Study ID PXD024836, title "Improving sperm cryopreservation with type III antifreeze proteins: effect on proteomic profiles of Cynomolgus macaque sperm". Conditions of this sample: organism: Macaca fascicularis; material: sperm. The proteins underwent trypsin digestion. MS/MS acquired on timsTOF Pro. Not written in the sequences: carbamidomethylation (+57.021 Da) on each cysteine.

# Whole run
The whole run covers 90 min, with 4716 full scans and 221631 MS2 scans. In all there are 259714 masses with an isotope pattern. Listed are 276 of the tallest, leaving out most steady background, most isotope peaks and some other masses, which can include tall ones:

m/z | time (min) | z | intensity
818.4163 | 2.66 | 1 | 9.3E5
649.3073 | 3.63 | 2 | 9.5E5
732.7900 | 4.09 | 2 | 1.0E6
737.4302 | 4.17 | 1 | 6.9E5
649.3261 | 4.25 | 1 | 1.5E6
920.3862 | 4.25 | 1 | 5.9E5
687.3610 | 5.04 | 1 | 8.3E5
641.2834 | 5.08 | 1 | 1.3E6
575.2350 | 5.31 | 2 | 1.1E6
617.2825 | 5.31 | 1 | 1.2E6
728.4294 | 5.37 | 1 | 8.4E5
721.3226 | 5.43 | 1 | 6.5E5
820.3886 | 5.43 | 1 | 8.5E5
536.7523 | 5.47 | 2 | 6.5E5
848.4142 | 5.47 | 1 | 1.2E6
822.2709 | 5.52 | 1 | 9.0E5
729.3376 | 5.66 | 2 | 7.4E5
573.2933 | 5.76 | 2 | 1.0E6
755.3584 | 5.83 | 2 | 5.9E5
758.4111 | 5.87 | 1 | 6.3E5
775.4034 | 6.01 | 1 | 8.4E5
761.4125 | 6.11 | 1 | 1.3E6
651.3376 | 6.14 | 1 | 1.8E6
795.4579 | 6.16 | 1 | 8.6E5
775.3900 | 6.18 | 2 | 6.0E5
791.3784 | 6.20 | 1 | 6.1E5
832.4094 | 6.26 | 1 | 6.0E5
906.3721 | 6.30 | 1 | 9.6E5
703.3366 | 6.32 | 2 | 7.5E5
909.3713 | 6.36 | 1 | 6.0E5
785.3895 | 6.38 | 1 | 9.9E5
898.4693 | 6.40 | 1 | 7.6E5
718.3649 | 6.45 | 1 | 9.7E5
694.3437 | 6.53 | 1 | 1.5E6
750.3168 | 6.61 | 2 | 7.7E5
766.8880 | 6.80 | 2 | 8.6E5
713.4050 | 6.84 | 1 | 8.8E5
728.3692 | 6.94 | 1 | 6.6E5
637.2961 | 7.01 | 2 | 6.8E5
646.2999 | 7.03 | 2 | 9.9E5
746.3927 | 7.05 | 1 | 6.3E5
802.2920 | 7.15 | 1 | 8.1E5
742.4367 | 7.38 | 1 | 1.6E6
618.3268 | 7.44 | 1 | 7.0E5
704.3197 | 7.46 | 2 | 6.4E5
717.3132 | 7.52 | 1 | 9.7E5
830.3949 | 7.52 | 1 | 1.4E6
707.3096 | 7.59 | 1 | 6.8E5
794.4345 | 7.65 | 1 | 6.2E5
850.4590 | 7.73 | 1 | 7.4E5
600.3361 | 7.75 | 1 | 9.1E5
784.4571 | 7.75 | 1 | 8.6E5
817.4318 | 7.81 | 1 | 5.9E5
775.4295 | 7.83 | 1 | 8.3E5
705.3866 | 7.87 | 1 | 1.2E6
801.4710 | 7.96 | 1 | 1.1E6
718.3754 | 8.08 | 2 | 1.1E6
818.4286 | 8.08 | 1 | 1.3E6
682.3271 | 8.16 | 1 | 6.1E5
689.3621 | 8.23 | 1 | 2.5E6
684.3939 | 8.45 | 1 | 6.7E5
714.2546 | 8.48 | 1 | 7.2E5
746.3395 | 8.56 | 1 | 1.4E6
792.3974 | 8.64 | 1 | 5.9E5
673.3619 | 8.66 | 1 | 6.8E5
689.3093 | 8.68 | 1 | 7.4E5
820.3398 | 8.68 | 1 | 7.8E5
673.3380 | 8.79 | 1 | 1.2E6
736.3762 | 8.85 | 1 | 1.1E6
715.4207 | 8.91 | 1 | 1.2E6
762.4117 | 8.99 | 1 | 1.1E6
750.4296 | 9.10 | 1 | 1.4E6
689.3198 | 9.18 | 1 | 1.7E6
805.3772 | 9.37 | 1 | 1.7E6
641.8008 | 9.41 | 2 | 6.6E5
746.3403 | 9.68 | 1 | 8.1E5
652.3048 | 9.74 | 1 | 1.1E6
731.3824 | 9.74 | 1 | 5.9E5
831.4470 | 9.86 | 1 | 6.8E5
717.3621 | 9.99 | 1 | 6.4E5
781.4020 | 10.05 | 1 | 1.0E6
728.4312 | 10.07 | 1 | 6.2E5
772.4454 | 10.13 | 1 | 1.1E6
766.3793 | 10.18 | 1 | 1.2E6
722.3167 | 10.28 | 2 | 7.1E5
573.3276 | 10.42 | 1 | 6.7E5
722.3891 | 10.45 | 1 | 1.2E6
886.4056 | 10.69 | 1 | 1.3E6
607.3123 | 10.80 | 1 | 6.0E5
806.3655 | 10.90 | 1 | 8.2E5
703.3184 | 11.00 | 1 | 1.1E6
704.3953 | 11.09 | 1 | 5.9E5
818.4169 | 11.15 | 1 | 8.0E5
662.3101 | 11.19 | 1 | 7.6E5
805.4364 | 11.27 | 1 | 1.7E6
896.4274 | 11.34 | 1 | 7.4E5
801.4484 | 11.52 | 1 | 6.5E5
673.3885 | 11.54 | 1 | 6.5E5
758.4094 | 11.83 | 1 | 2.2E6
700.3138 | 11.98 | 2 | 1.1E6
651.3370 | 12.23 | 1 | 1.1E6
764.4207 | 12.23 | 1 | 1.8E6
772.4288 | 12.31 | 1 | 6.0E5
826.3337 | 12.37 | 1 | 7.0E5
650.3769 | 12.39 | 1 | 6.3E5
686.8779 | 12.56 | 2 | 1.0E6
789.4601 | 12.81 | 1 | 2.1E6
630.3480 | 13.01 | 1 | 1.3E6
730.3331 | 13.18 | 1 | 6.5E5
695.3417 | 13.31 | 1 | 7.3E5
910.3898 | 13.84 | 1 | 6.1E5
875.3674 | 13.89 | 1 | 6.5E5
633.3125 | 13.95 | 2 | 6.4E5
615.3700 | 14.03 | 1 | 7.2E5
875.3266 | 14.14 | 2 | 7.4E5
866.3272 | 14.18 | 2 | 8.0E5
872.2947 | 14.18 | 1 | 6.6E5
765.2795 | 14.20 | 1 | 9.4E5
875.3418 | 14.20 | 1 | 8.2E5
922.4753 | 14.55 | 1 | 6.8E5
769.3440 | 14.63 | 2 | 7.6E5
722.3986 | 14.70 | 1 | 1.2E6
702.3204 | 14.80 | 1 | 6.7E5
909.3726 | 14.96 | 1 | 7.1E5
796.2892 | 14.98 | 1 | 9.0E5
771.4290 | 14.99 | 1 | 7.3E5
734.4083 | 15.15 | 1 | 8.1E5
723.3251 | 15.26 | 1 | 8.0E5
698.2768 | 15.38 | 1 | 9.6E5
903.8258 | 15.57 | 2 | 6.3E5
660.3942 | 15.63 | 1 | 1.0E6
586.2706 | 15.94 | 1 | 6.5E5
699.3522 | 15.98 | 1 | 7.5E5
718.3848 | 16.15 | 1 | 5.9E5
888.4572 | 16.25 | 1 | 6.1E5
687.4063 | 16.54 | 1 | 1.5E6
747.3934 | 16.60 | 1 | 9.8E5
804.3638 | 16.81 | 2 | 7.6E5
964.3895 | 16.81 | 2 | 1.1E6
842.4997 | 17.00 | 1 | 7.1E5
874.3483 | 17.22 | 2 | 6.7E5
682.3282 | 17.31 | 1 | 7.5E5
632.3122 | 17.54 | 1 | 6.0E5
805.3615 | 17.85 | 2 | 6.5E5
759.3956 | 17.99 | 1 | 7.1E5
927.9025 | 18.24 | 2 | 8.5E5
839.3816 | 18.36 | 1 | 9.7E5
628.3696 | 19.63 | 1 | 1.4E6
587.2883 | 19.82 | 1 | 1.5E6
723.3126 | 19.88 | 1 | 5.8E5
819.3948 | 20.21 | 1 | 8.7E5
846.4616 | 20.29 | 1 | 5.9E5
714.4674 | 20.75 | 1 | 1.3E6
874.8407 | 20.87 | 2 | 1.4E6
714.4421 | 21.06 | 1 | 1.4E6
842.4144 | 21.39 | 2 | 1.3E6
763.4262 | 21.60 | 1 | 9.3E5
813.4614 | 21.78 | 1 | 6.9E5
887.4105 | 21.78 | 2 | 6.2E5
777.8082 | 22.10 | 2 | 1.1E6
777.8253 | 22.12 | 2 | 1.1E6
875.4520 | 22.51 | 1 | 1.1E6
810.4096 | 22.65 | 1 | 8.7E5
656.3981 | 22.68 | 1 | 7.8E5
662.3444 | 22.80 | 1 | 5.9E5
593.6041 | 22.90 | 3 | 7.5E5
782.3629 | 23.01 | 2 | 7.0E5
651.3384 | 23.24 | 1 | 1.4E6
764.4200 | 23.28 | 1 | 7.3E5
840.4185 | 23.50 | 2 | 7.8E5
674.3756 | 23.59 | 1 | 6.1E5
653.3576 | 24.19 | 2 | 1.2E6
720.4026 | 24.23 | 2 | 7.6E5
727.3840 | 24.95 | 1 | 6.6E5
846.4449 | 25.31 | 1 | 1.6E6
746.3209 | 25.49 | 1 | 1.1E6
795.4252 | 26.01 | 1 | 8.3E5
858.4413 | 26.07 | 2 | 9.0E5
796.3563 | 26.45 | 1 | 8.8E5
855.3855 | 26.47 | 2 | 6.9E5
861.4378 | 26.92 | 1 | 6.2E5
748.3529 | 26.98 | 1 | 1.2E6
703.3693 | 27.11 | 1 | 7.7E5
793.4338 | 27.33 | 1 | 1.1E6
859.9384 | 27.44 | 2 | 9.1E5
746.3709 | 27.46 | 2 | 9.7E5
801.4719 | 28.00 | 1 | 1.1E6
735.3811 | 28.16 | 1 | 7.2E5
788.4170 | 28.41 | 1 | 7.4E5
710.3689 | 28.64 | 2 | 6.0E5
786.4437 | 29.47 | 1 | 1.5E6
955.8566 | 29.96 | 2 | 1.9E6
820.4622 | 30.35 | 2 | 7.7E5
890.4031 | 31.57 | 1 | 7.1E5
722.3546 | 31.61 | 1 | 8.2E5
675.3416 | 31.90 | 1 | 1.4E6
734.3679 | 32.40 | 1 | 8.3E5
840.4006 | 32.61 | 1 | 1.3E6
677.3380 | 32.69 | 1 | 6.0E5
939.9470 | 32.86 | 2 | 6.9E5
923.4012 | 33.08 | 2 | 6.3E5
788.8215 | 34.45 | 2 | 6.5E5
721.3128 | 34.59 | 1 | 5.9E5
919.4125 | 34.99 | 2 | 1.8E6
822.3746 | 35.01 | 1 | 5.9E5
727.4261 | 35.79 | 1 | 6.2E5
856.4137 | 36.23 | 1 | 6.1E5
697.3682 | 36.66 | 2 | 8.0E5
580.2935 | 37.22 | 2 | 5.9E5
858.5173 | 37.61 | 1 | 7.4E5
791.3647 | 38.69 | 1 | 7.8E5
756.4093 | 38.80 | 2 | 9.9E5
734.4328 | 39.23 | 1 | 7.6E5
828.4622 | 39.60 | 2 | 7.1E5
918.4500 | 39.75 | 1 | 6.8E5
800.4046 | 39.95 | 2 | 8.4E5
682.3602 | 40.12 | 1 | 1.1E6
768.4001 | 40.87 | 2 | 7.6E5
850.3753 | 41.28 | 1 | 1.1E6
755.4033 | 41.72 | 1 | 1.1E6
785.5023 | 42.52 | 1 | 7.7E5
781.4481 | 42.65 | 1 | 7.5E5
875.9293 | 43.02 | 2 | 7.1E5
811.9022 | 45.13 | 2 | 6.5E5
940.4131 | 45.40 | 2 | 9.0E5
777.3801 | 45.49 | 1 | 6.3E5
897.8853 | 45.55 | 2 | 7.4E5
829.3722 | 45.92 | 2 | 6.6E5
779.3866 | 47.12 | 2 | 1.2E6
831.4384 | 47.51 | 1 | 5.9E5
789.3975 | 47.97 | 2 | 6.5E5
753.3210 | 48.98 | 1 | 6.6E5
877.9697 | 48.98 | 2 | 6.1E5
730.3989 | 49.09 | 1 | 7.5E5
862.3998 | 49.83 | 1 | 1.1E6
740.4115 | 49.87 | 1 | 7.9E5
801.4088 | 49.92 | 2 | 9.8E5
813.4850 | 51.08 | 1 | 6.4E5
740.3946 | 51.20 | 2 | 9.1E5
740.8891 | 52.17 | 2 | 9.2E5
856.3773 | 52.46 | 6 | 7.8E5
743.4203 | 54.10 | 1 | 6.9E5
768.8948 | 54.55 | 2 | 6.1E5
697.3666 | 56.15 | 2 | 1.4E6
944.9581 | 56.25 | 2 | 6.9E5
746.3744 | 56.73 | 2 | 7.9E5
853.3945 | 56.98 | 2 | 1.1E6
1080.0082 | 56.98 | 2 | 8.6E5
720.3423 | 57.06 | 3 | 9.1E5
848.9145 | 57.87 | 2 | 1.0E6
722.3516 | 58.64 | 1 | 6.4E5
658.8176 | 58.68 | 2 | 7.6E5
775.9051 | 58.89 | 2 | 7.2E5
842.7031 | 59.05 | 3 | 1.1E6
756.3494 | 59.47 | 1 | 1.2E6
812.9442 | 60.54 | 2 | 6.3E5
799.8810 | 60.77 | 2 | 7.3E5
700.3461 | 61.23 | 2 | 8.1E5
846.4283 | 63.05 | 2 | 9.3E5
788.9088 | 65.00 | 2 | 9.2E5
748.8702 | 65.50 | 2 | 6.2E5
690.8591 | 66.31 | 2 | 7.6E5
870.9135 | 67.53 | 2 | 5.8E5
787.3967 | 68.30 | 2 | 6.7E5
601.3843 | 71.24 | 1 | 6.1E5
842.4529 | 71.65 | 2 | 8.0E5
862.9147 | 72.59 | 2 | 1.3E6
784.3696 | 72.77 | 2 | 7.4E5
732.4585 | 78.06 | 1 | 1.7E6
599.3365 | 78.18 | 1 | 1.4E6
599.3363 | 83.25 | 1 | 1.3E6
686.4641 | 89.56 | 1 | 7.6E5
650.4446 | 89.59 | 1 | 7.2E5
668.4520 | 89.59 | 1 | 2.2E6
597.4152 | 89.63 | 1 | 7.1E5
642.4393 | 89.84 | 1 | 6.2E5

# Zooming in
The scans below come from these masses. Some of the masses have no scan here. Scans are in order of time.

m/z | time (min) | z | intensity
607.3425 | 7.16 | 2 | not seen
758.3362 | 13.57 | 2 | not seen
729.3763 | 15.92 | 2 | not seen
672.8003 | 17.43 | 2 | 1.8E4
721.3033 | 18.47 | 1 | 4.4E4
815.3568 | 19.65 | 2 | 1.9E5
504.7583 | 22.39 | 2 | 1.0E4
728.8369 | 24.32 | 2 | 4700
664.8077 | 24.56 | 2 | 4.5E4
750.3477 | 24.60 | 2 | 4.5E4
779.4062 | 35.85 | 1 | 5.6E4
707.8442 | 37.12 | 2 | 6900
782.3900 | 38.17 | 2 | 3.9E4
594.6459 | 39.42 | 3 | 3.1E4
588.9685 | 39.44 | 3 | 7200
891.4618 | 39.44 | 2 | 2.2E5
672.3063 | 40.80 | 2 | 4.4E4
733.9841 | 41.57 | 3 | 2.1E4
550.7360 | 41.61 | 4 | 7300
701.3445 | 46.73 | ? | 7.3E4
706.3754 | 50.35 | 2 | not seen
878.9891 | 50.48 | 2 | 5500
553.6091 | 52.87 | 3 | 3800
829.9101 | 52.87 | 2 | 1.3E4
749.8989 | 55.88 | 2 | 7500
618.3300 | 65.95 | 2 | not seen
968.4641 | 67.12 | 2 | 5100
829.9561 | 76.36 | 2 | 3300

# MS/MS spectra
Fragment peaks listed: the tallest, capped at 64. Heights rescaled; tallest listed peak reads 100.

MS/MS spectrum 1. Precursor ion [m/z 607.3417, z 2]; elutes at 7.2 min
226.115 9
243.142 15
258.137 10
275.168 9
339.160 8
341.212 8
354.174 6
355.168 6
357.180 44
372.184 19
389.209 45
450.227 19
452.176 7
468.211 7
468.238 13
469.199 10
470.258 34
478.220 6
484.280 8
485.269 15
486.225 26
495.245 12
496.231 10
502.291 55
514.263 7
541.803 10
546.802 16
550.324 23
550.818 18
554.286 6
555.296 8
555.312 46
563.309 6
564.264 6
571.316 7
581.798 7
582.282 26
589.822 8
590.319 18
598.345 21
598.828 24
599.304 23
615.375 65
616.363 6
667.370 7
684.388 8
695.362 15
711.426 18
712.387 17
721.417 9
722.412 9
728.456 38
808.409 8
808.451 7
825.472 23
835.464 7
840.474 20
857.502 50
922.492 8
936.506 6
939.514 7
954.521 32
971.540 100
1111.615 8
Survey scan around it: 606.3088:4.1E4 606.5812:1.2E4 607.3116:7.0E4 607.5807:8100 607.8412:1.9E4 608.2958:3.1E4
Peaks accounted for: 226.115 [b2-NH3], 243.142 [b2], 275.168 [y2], 341.212 [internal-LLN], 357.180 [b3], 372.184 [y3-NH3], 389.209 [y3], 468.211 [b4-H2O], 469.199 [b4-NH3], 470.258 [b8^2+], 484.280 [y4-H2O], 485.269 [y4-NH3], 486.225 [b4], 502.291 [y4], 541.803 [y9-NH3^2+], 550.324 [y9^2+], 571.316 [a5], 582.282 [b5-NH3], 598.828 [precursor-NH3^2+], 599.304 [b5], 615.375 [y5], 695.362 [b6-NH3], 711.426 [y6-NH3], 712.387 [b6], 728.456 [y6], 808.451 [b7-NH3], 825.472 [b7], 840.474 [y7-NH3], 857.502 [y7], 922.492 [b8-NH3], 939.514 [b8], 954.521 [y8-NH3], 971.540 [y8]
Likeliest peptide: NKNEILLNQK - 0.99

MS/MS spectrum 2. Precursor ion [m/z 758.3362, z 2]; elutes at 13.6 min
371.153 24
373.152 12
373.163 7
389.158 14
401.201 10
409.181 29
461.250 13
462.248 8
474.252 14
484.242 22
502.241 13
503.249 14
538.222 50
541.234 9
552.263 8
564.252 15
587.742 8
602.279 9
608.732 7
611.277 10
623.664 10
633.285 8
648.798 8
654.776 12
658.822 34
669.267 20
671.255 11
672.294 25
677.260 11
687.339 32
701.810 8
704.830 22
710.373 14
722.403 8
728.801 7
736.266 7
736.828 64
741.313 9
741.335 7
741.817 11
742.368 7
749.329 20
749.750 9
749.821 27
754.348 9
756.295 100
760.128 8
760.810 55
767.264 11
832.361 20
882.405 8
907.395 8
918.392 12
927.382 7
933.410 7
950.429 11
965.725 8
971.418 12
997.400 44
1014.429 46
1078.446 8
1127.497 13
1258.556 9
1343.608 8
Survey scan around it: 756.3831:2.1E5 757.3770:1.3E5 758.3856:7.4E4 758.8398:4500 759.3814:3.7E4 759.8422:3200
Peaks accounted for: 371.153 [b4-H2O], 389.158 [b4], 401.201 [internal-ASEL], 409.181 [y3], 474.252 [a5], 484.242 [b5-H2O], 502.241 [b5], 538.222 [y4], 564.252 [y9^2+], 669.267 [y5], 672.294 [y11^2+], 742.368 [b7-H2O], 749.329 [precursor-H2O^2+], 749.821 [precursor-NH3^2+], 756.295 [y6], 927.382 [y7], 950.429 [y8-CH4SO], 997.400 [y8-NH3], 1014.429 [y8], 1127.497 [y9], 1343.608 [y11]
Likeliest peptide: TASELSK[Carbamyl]SMESM[Oxidation]R - 0.90

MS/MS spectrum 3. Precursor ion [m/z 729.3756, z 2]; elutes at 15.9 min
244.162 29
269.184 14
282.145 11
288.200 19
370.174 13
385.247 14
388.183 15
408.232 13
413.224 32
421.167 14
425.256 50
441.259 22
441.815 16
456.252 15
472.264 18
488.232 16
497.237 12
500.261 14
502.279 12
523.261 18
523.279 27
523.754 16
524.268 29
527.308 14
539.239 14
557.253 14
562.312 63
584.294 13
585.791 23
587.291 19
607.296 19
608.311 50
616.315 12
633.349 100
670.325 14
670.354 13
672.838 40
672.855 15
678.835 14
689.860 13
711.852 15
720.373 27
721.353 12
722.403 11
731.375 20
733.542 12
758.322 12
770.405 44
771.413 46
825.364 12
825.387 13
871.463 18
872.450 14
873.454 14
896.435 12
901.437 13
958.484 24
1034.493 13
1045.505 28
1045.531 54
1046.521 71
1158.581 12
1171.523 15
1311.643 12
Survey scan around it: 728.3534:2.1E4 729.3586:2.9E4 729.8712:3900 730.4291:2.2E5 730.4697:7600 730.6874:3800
Peaks accounted for: 282.145 [b3-H2O], 288.200 [y2], 408.232 [y3-NH3], 425.256 [y3], 500.261 [b5], 523.261 [y9^2+], 562.312 [y4], 587.291 [b6], 608.311 [y11^2+], 616.315 [y5-NH3], 633.349 [y5], 670.325 [b7-H2O], 672.838 [y12^2+], 720.373 [precursor-H2O^2+], 770.405 [y6], 825.387 [b8], 871.463 [y7], 896.435 [b9], 958.484 [y8], 1045.505 [y9], 1158.581 [y10]
Likeliest peptide: LEGISSTHAHHLR - 0.99

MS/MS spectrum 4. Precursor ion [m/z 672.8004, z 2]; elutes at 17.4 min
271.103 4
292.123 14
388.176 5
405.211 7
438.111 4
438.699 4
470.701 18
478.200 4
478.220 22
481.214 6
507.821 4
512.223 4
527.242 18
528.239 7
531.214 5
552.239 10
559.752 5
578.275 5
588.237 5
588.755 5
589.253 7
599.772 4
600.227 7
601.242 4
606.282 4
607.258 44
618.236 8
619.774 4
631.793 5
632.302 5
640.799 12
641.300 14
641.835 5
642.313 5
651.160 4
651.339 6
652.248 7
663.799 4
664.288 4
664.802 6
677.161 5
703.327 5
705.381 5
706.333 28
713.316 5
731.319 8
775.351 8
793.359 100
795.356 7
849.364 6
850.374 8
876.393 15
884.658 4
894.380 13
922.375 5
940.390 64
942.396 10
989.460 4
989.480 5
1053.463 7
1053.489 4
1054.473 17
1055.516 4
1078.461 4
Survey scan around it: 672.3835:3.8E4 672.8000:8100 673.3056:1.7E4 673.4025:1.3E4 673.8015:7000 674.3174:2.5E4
Peaks accounted for: 292.123 [b3], 388.176 [y7-H2O^2+], 405.211 [b4], 438.699 [y8-CH4SO^2+], 470.701 [y8^2+], 478.220 [y4], 527.242 [y9^2+], 552.239 [b5], 589.253 [y5-H2O], 599.772 [y10-H2O^2+], 607.258 [y5], 640.799 [precursor-CH4SO^2+], 641.300 [precursor-CH4SO^2+ isotope], 663.799 [precursor-H2O^2+], 664.288 [precursor-NH3^2+], 706.333 [y6], 775.351 [y7-H2O], 793.359 [y7], 849.364 [b8-H2O], 876.393 [y8-CH4SO], 922.375 [y8-H2O], 940.390 [y8], 989.480 [y9-CH4SO], 1053.489 [y9]
Likeliest peptide: AGYLM[Oxidation]SVESSER - 0.99

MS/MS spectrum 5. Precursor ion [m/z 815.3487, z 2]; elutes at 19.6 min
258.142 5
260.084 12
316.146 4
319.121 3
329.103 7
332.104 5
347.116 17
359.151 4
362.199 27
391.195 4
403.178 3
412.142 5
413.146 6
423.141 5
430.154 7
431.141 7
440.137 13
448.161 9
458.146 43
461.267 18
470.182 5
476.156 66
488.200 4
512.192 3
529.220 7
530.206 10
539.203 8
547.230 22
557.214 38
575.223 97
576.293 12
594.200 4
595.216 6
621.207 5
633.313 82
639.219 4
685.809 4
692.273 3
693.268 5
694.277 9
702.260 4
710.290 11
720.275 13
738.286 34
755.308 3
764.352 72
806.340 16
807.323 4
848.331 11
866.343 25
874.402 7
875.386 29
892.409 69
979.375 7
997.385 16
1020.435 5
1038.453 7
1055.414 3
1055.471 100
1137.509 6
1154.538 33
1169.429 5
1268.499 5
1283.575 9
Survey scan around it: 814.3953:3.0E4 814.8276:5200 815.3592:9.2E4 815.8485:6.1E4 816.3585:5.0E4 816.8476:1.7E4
Peaks accounted for: 258.142 [y2-NH3], 260.084 [b3], 316.146 [internal-SEV], 319.121 [a4], 329.103 [b4-H2O], 332.104 [internal-DSE], 347.116 [b4], 359.151 [internal-GDVS], 362.199 [y3], 391.195 [internal-VYQ], 448.161 [a5], 458.146 [b5-H2O], 461.267 [y4], 476.156 [b5], 547.230 [a6], 557.214 [b6-H2O], 575.223 [b6], 576.293 [y5], 633.313 [y6], 685.809 [y12^2+], 710.290 [a7], 720.275 [b7-H2O], 738.286 [b7], 764.352 [y7], 806.340 [precursor-H2O^2+], 848.331 [b8-H2O], 866.343 [b8], 874.402 [y8-H2O], 875.386 [y8-NH3], 892.409 [y8], 979.375 [b9-H2O], 997.385 [b9], 1038.453 [y9-NH3], 1055.471 [y9], 1137.509 [y10-NH3], 1154.538 [y10], 1169.429 [b11], 1268.499 [b12], 1283.575 [y11]
Likeliest peptide: SGDSEVYQMGDVSQK - 0.99

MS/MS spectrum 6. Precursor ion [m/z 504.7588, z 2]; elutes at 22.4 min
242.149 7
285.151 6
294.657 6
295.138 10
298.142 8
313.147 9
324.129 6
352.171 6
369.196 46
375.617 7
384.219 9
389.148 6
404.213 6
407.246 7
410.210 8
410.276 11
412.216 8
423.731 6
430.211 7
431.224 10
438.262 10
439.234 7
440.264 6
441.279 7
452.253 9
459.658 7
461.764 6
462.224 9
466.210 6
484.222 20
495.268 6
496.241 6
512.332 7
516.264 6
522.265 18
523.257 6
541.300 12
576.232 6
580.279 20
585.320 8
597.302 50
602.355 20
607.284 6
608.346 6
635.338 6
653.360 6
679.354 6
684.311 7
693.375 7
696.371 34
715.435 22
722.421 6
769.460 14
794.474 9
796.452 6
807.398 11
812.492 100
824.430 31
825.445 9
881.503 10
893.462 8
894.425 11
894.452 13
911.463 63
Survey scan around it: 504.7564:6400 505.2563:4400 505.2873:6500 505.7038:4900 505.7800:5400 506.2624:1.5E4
Peaks accounted for: 285.151 [a3], 295.138 [b3-H2O], 313.147 [b3], 352.171 [y3-NH3], 369.196 [y3], 384.219 [a4], 412.216 [b4], 466.210 [y4-H2O], 484.222 [y4], 496.241 [precursor-NH3^2+], 580.279 [y5-NH3], 597.302 [y5], 679.354 [y6-NH3], 696.371 [y6], 807.398 [y7-NH3], 824.430 [y7], 894.425 [y8-NH3], 911.463 [y8]
Likeliest peptide: PSQVIDHGR - 0.99

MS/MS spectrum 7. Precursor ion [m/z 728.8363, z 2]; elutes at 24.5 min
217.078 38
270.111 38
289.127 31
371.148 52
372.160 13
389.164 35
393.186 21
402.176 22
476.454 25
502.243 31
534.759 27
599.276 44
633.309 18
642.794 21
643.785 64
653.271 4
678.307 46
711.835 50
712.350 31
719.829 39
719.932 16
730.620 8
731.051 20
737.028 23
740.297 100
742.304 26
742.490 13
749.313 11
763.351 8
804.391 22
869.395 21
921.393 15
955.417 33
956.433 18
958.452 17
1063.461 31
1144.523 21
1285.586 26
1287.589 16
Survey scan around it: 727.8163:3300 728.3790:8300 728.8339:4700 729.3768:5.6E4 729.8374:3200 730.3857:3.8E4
Compared with scan 2, the neutral mass is about 59.00 Da lighter. The peaks in common include that scan's b4 and b5. Shifted by that mass, divided by the ion's charge: scan 2's y8 to 955.417, y9^2+ to 534.759, y11^2+ to 642.794.
Peaks accounted for: 289.127 [y2-NH3], 371.148 [b4-H2O], 389.164 [b4], 393.186 [y3], 502.243 [b5], 534.759 [y9^2+], 599.276 [y10^2+], 642.794 [y11^2+], 653.271 [y5], 678.307 [y12^2+], 719.829 [precursor-H2O^2+], 740.297 [y6], 804.391 [b8], 955.417 [y8]
Likeliest peptide: TASELSKSMESMR - 0.99

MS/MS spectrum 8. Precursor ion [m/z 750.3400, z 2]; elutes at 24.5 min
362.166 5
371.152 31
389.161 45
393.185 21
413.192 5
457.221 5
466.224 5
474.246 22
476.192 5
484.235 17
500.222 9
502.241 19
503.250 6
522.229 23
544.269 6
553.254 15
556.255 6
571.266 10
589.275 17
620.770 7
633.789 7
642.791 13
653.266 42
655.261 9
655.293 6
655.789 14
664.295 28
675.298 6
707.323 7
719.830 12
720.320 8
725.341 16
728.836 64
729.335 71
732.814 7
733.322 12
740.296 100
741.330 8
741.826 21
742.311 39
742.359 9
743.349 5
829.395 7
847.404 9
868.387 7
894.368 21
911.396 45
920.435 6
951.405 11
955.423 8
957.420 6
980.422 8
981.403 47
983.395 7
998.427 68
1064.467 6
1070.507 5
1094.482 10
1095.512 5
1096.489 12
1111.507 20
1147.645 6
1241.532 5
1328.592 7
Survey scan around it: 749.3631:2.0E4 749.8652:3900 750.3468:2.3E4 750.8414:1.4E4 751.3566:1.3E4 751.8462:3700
Compared with scan 2, the neutral mass is about 15.99 Da lighter. The peaks in common include that scan's b4 and b5. Shifted by that mass: that scan's y3 to 393.185, y4 to 522.229, y5 to 653.266, y6 to 740.296, y7 to 911.396.
Peaks accounted for: 371.152 [b4-H2O], 389.161 [b4], 393.185 [y3], 474.246 [a5], 484.235 [b5-H2O], 502.241 [b5], 522.229 [y4], 556.255 [y9^2+], 571.266 [b6-H2O], 589.275 [b6], 653.266 [y5], 655.293 [y11-H2O^2+], 664.295 [y11^2+], 740.296 [y6], 741.330 [precursor-H2O^2+], 741.826 [precursor-NH3^2+], 742.359 [b7-H2O], 743.349 [b7-NH3], 829.395 [b8-H2O], 847.404 [b8], 894.368 [y7-NH3], 911.396 [y7], 980.422 [y8-H2O], 981.403 [y8-NH3], 998.427 [y8], 1094.482 [y9-NH3], 1111.507 [y9]
Likeliest peptide: TASELSK[Carbamyl]SMESMR - 0.90

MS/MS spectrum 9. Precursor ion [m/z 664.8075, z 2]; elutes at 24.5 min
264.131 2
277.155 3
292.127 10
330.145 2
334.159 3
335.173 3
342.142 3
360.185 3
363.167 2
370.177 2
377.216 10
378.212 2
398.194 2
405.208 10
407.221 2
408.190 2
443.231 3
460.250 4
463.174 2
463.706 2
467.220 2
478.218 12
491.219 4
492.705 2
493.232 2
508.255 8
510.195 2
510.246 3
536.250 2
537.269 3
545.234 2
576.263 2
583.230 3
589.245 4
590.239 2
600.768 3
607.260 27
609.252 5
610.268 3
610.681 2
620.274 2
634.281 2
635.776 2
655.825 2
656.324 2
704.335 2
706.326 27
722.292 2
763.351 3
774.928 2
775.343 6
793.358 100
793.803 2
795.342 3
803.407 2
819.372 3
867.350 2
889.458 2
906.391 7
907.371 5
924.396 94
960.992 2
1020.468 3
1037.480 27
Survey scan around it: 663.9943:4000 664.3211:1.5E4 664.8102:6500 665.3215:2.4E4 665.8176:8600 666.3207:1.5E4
Compared with scan 4, the neutral mass is about 15.99 Da lighter. The peaks in common include that scan's b3, b4, y4, y5, y6 and y7. Shifted by that mass: that scan's b5 to 536.250, y8 to 924.396, y9 to 1037.480.
Peaks accounted for: 264.131 [a3], 292.127 [b3], 377.216 [a4], 405.208 [b4], 408.190 [internal-YLM], 478.218 [y4], 508.255 [a5], 536.250 [b5], 589.245 [y5-H2O], 590.239 [y5-NH3], 600.768 [y10^2+], 607.260 [y5], 620.274 [y11-H2O^2+], 704.335 [b7-H2O], 706.326 [y6], 775.343 [y7-H2O], 793.358 [y7], 906.391 [y8-H2O], 907.371 [y8-NH3], 924.396 [y8], 1037.480 [y9]
Likeliest peptide: AGYLMSVESSER - 0.99

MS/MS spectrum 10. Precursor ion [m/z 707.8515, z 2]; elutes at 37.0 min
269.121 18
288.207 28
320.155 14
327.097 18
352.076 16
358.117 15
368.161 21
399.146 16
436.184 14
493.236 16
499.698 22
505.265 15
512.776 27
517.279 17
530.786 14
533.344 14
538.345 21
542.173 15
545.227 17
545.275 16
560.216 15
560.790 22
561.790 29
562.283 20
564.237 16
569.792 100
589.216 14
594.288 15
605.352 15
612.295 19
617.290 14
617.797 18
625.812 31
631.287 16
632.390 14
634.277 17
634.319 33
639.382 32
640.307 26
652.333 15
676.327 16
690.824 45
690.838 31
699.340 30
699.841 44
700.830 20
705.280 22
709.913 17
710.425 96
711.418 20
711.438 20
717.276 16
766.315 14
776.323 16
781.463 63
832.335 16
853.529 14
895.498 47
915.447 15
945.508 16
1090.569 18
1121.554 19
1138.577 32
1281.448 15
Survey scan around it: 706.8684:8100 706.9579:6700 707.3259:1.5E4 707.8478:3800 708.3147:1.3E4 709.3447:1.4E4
Peaks accounted for: 288.207 [y2], 538.345 [y4], 560.790 [y10-H2O^2+], 569.792 [y10^2+], 612.295 [b11-NH3^2+], 625.812 [y11-NH3^2+], 634.319 [y11^2+], 639.382 [y5], 699.340 [precursor-NH3^2+], 699.841 [precursor-NH3^2+ isotope], 705.280 [b6], 710.425 [y6], 776.323 [b7], 781.463 [y7], 895.498 [y8], 1121.554 [y10-NH3], 1138.577 [y10]
Likeliest peptide: FEDQNAATHLIR - 0.99

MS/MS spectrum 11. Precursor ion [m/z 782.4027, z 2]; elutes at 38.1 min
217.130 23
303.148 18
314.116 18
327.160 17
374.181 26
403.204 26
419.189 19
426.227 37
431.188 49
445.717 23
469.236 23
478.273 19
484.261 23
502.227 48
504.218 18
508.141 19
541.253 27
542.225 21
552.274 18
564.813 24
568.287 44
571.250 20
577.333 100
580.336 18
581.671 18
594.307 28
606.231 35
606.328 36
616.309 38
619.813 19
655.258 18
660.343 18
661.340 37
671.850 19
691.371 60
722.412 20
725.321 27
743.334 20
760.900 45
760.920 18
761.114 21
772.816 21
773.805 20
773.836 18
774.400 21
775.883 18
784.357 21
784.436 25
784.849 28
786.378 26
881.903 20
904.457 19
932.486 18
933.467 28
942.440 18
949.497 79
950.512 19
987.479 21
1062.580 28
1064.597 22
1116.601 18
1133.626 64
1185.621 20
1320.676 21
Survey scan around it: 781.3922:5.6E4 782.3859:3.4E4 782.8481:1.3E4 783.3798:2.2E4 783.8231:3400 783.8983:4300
Peaks accounted for: 431.188 [b4], 502.227 [b5], 577.333 [y5], 660.343 [y12^2+], 691.371 [y6], 949.497 [y8], 987.479 [b9], 1062.580 [y9], 1133.626 [y10]
Likeliest peptide: MLGEALSK[Carbamyl]NPGYIK - 0.40

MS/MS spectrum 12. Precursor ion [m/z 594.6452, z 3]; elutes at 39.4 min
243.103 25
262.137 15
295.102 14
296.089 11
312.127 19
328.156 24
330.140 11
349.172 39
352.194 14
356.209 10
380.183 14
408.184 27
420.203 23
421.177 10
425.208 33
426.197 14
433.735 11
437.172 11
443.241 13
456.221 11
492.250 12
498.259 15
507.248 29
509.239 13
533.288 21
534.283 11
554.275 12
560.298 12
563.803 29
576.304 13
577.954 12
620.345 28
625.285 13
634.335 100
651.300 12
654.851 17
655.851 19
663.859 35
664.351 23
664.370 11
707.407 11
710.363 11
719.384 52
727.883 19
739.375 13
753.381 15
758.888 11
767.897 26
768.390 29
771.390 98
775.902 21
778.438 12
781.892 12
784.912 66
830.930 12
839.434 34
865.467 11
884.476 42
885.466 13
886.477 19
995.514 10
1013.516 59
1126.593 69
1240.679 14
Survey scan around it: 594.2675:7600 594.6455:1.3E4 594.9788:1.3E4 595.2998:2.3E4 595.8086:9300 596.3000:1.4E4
Peaks accounted for: 262.137 [y2], 312.127 [internal-NQS-H2O], 328.156 [b3], 330.140 [internal-NQS], 349.172 [y3], 352.194 [internal-LHT], 420.203 [y4], 433.735 [y8-H2O^2+], 456.221 [b4], 498.259 [y9-H2O^2+], 533.288 [y5], 563.803 [y10^2+], 620.345 [y11^2+], 634.335 [y6], 654.851 [y12-H2O^2+], 663.859 [y12^2+], 719.384 [y13-NH3^2+], 727.883 [y13^2+], 753.381 [y7-H2O], 771.390 [y7], 775.902 [y14-H2O^2+], 784.912 [y14^2+], 884.476 [y8], 995.514 [y9-H2O], 1013.516 [y9], 1126.593 [y10]
Likeliest peptide: NVNQSLLELHTLASDK - 0.99

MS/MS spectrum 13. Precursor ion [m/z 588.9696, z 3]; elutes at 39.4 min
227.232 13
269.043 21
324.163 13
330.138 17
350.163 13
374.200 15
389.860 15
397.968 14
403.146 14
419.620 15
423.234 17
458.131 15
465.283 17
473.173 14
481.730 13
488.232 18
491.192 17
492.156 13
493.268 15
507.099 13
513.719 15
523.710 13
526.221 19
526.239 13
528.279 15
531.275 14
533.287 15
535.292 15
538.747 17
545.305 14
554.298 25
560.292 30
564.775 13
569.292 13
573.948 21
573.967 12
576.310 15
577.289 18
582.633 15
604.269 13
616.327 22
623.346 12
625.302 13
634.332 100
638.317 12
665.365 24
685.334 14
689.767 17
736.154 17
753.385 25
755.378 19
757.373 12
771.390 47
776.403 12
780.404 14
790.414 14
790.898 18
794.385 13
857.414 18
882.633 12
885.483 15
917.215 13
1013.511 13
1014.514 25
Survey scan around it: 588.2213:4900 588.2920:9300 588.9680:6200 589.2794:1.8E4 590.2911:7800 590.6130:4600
Peaks accounted for: 493.268 [internal-LELH], 526.221 [b5], 533.287 [y5], 616.327 [y6-H2O], 634.332 [y6], 753.385 [y7-H2O], 771.390 [y7], 776.403 [y14^2+], 1013.511 [y9]
Likeliest peptide: NVN[Ammonia-loss]QSLLELHTLASDK - 0.20; alternatively NVNQ[Ammonia-loss]SLLELHTLASDK - 0.10
Too few site-determining ions to place the modification firmly.

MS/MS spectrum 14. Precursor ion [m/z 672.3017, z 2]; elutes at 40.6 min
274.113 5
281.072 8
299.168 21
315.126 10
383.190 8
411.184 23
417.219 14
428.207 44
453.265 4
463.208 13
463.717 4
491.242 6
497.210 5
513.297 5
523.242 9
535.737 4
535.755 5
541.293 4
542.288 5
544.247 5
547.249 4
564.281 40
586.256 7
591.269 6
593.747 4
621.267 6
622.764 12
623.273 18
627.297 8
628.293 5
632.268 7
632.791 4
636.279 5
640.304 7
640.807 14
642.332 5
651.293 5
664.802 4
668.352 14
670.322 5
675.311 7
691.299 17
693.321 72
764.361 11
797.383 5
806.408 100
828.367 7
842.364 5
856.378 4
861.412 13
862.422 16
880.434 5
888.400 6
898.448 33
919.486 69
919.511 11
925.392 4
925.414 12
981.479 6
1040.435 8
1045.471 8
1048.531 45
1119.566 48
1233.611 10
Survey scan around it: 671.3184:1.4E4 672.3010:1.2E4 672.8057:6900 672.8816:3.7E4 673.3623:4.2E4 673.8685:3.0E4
Peaks accounted for: 463.208 [y7^2+], 544.247 [y4], 622.764 [y10^2+], 691.299 [y5], 764.361 [y6-CH4SO], 828.367 [y6], 861.412 [y7-CH4SO], 925.414 [y7], 1040.435 [y8]
Likeliest peptide: VGFDPHFSYM[Oxidation]K - 0.85

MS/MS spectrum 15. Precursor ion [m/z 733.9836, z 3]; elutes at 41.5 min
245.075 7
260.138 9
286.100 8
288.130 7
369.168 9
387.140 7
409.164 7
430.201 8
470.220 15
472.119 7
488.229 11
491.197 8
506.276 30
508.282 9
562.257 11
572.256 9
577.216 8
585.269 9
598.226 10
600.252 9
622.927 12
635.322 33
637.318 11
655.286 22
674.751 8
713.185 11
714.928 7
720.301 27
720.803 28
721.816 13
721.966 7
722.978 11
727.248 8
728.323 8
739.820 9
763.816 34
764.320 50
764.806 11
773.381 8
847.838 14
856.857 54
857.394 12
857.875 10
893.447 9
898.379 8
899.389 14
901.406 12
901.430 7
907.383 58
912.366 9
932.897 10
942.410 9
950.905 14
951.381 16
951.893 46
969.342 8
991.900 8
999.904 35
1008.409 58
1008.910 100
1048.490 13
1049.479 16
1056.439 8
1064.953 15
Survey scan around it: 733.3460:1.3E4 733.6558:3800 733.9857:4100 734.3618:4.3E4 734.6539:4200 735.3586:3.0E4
Peaks accounted for: 260.138 [internal-TW-CO], 288.130 [internal-TW], 369.168 [b4-H2O], 470.220 [b5-H2O], 488.229 [b5], 506.276 [y4], 635.322 [y5], 720.301 [y11^2+], 720.803 [y11^2+ isotope], 763.816 [y12^2+], 764.320 [y12^2+ isotope], 847.838 [b14^2+], 856.857 [y13^2+], 898.379 [y14-H2O^2+], 901.430 [y7], 907.383 [y14^2+], 950.905 [y15^2+], 999.904 [y16-NH3^2+], 1008.409 [y16^2+], 1008.910 [y16^2+ isotope], 1048.490 [y8], 1056.439 [y17-NH3^2+], 1064.953 [y17^2+]
Likeliest peptide: ALDSTWSMMEFEHEPHPR - 0.99

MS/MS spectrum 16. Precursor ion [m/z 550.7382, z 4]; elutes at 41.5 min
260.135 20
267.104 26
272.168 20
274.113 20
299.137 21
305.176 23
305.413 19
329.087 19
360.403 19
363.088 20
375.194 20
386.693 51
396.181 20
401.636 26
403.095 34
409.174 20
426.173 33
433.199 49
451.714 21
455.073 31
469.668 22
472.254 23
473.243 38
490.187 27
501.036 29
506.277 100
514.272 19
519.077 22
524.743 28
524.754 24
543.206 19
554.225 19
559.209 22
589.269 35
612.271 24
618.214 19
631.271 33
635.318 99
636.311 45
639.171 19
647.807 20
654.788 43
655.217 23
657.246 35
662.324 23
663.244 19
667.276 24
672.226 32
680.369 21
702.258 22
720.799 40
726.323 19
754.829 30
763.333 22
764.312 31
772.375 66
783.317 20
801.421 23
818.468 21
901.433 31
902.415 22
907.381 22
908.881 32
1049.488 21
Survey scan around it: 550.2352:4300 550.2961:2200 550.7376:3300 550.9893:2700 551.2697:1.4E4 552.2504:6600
The same neutral mass as scan 15, in a different charge state and at about the same time. The peaks in common include scan 15's y4, y5, y7 and y14^2+.
Peaks accounted for: 272.168 [y2], 386.693 [y6^2+], 490.187 [internal-DSTW], 506.277 [y4], 524.754 [y8^2+], 589.269 [y9^2+], 635.318 [y5], 654.788 [y10^2+], 754.829 [y12-H2O^2+], 772.375 [y6], 783.317 [b13^2+], 901.433 [y7], 907.381 [y14^2+]
Likeliest peptide: ALDSTWSMMEFEHEPHPR - 0.99

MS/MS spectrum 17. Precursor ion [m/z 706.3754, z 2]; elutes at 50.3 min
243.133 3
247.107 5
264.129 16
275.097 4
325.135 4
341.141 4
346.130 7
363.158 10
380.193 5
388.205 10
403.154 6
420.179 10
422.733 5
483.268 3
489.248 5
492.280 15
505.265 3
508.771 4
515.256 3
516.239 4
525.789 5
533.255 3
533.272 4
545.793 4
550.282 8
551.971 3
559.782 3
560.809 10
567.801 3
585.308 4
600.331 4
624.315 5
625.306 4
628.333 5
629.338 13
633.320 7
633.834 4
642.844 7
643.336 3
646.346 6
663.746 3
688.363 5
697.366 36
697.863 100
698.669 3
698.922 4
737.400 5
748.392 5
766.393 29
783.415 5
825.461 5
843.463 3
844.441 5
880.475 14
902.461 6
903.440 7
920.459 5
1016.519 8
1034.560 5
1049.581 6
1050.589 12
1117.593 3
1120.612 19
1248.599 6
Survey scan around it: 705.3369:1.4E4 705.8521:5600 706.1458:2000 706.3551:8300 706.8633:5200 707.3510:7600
Peaks accounted for: 264.129 [a2], 275.097 [b2-NH3], 346.130 [b3-NH3], 363.158 [b3], 388.205 [internal-LHH], 403.154 [b4-NH3], 420.179 [b4], 489.248 [internal-HHLT], 492.280 [y4], 508.771 [b9-NH3^2+], 515.256 [b5-H2O], 516.239 [b5-NH3], 533.272 [b5], 560.809 [y10^2+], 567.801 [b10^2+], 624.315 [b11-H2O^2+], 628.333 [b6-H2O], 629.338 [y5], 633.320 [b11^2+], 633.834 [y11-NH3^2+], 646.346 [b6], 697.366 [precursor-H2O^2+], 697.863 [precursor-NH3^2+], 748.392 [y6-H2O], 766.393 [y6], 783.415 [b7], 902.461 [b8-H2O], 903.440 [b8-NH3], 920.459 [b8], 1016.519 [b9-NH3], 1049.581 [y9], 1120.612 [y10], 1248.599 [b11-NH3]
Likeliest peptide: QYAGLLHHLTMK - 0.99

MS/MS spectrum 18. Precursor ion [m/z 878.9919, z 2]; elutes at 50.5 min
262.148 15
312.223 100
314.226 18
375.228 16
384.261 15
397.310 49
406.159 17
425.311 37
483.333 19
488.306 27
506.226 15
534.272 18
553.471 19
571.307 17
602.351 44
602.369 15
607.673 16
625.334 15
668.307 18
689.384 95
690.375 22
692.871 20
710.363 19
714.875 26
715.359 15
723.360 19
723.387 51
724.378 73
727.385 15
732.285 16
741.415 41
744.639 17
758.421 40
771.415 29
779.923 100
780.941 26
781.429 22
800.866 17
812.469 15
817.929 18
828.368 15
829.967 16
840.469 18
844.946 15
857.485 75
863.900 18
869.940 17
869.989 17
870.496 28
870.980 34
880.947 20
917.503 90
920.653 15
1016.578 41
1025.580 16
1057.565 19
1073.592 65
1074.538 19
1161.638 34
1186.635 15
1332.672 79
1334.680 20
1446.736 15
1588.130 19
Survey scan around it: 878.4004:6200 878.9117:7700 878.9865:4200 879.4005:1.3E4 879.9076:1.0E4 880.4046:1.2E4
Peaks accounted for: 262.148 [y2], 312.223 [b3], 375.228 [y3], 397.310 [a4], 425.311 [b4], 488.306 [y4], 602.369 [y5], 689.384 [y6], 714.875 [y14-NH3^2+], 723.387 [y14^2+], 741.415 [b8], 771.415 [y15-NH3^2+], 779.923 [y15^2+], 840.469 [b9], 869.989 [precursor-H2O^2+], 870.496 [precursor-NH3^2+], 917.503 [y8], 1016.578 [y9], 1073.592 [y10], 1332.672 [y13]
Likeliest peptide: VVLIGDSGVGK[Carbamyl]SNLLSR - 0.90

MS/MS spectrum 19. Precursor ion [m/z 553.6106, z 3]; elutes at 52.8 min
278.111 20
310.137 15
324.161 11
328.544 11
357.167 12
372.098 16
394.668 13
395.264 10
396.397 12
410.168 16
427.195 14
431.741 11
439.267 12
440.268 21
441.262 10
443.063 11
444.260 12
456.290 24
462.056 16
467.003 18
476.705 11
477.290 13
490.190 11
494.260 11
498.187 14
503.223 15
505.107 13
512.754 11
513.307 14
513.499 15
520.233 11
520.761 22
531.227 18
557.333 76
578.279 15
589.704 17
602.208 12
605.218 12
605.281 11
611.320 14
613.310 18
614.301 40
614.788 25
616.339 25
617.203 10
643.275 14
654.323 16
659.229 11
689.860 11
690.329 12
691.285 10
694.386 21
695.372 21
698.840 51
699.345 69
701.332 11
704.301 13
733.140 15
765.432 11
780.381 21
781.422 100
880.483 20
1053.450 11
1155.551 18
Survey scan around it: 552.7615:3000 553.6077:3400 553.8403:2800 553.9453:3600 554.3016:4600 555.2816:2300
Peaks accounted for: 324.161 [internal-VSH], 431.741 [y8-H2O^2+], 439.267 [y4-NH3], 456.290 [y4], 520.761 [y9^2+], 557.333 [y5], 578.279 [y10^2+], 605.281 [y11-NH3^2+], 689.860 [y13-H2O^2+], 690.329 [y13-NH3^2+], 694.386 [y6], 698.840 [y13^2+], 699.345 [y13^2+ isotope], 780.381 [y14^2+], 781.422 [y7], 880.483 [y8], 1155.551 [y10]
Likeliest peptide: VYGIADCVSHTPALR - 0.99

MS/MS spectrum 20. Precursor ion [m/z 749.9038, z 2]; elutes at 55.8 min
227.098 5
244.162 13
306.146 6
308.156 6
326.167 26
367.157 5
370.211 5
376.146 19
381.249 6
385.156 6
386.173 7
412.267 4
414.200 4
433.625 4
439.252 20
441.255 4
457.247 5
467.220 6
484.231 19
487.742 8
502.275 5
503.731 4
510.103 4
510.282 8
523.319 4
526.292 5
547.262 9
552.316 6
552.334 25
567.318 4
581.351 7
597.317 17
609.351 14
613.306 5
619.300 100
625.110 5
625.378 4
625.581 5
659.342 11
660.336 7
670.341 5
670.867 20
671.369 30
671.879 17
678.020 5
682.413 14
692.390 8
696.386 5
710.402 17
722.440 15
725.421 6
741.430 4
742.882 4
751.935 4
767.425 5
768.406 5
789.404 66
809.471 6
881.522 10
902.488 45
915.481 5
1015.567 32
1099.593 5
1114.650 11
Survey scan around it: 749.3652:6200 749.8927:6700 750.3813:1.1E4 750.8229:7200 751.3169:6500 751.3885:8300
Peaks accounted for: 227.098 [internal-PE], 244.162 [y2], 308.156 [internal-PEV-H2O], 326.167 [internal-PEV], 367.157 [b4-H2O], 376.146 [internal-PYD], 439.252 [internal-PEVL], 484.231 [b5], 552.334 [internal-PEVLL], 597.317 [b6], 609.351 [internal-PEVLLG], 619.300 [y5], 670.867 [y12^2+], 671.369 [y12^2+ isotope], 692.390 [b7-H2O], 710.402 [b7], 767.425 [b8], 789.404 [y7], 902.488 [y8], 1015.567 [y9], 1114.650 [y10]
Likeliest peptide: ASPEVLLGIPYDPK - 0.99

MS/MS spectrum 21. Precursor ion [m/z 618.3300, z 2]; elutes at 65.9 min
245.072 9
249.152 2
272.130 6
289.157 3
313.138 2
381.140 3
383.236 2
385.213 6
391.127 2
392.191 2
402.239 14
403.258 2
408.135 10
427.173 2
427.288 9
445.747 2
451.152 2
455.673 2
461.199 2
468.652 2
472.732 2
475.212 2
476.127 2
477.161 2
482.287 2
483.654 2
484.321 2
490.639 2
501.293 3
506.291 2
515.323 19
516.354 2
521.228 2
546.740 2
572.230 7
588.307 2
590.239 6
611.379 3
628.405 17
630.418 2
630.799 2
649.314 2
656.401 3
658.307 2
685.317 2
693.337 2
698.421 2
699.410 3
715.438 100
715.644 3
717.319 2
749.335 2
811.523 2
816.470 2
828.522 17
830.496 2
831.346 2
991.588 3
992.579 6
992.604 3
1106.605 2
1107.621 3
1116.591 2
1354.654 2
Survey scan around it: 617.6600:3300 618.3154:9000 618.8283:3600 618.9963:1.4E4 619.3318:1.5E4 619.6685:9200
Peaks accounted for: 245.072 [b2], 272.130 [y2-NH3], 289.157 [y2], 385.213 [y3-NH3], 402.239 [y3], 408.135 [b3], 427.288 [internal-LSLI], 515.323 [y4], 590.239 [b5-H2O], 611.379 [y5-NH3], 628.405 [y5], 698.421 [y6-NH3], 715.438 [y6], 828.522 [y7], 991.588 [y8], 1106.605 [y9]
Likeliest peptide: EDYLSLILNR - 0.99

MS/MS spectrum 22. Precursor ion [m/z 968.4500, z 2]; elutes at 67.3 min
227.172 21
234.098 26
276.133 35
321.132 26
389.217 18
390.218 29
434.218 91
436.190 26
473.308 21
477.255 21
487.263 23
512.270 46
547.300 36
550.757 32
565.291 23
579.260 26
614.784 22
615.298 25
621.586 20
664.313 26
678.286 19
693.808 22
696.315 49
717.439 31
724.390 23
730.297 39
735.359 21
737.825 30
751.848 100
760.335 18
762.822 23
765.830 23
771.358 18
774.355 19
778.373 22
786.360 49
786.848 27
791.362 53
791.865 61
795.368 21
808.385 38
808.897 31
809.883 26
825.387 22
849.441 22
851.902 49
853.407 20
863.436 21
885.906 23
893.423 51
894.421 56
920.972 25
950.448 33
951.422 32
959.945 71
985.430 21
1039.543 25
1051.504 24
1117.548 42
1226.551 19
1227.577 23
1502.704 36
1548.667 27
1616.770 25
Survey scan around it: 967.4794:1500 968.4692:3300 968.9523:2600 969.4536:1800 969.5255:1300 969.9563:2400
Peaks accounted for: 276.133 [b2], 321.132 [y3], 389.217 [b3], 434.218 [y4], 547.300 [y5], 751.848 [b12^2+], 765.830 [y13-NH3^2+], 774.355 [y13^2+], 808.385 [b13^2+], 851.902 [b14^2+], 885.906 [y15-H2O^2+], 893.423 [y8-H2O], 894.421 [y8-NH3], 959.945 [precursor-NH3^2+], 1226.551 [b10], 1502.704 [b12]
Likeliest peptide: FQLPDWHTNSYLLSTN - 0.75

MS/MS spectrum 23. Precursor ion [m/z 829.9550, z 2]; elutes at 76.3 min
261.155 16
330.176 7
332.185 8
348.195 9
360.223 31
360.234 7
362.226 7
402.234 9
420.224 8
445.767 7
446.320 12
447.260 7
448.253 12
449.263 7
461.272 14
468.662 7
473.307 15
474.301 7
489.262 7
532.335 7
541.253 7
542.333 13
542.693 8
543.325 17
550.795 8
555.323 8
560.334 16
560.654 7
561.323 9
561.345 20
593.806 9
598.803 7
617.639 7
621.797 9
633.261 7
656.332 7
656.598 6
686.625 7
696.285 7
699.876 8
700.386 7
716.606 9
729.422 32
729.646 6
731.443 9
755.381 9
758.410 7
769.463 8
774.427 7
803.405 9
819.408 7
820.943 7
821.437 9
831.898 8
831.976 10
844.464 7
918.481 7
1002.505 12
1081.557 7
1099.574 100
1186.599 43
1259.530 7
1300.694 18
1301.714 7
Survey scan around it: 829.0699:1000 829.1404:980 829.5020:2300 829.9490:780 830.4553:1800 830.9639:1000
Peaks accounted for: 261.155 [b2], 360.223 [b3], 473.307 [b4], 542.333 [b5-H2O], 560.334 [b5], 593.806 [y12^2+], 699.876 [y14^2+], 729.422 [y7], 820.943 [precursor-H2O^2+], 821.437 [precursor-NH3^2+], 844.464 [y8], 1002.505 [y10], 1081.557 [y11-H2O], 1099.574 [y11], 1186.599 [y12]
Likeliest peptide: IFVLSPSADPMAGLLK - 0.90

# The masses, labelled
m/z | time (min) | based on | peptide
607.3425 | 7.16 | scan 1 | NKNEILLNQK
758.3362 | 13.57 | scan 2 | TASELSK[Carbamyl]SMESM[Oxidation]R
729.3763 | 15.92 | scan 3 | LEGISSTHAHHLR
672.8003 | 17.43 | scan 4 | AGYLM[Oxidation]SVESSER
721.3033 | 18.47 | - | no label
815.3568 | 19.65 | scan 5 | SGDSEVYQMGDVSQK
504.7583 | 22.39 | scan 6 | PSQVIDHGR
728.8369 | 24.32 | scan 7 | TASELSKSMESMR
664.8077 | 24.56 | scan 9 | AGYLMSVESSER
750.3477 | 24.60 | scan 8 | TASELSK[Carbamyl]SMESMR
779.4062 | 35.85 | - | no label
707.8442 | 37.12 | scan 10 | FEDQNAATHLIR
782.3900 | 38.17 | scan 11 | MLGEALSK[Carbamyl]NPGYIK (only a guess)
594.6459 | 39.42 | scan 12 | NVNQSLLELHTLASDK
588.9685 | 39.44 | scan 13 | NVN[Ammonia-loss]QSLLELHTLASDK (only a guess)
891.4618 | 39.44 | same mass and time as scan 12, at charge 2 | NVNQSLLELHTLASDK
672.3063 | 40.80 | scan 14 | VGFDPHFSYM[Oxidation]K
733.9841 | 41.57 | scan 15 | ALDSTWSMMEFEHEPHPR
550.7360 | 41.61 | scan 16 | ALDSTWSMMEFEHEPHPR
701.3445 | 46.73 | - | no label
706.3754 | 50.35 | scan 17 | QYAGLLHHLTMK
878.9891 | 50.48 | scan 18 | VVLIGDSGVGK[Carbamyl]SNLLSR
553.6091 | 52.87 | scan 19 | VYGIADCVSHTPALR
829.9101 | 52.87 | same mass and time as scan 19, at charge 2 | VYGIADCVSHTPALR
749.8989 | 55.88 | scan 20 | ASPEVLLGIPYDPK
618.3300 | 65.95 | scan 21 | EDYLSLILNR
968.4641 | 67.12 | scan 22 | FQLPDWHTNSYLLSTN (uncertain)
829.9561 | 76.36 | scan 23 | IFVLSPSADPMAGLLK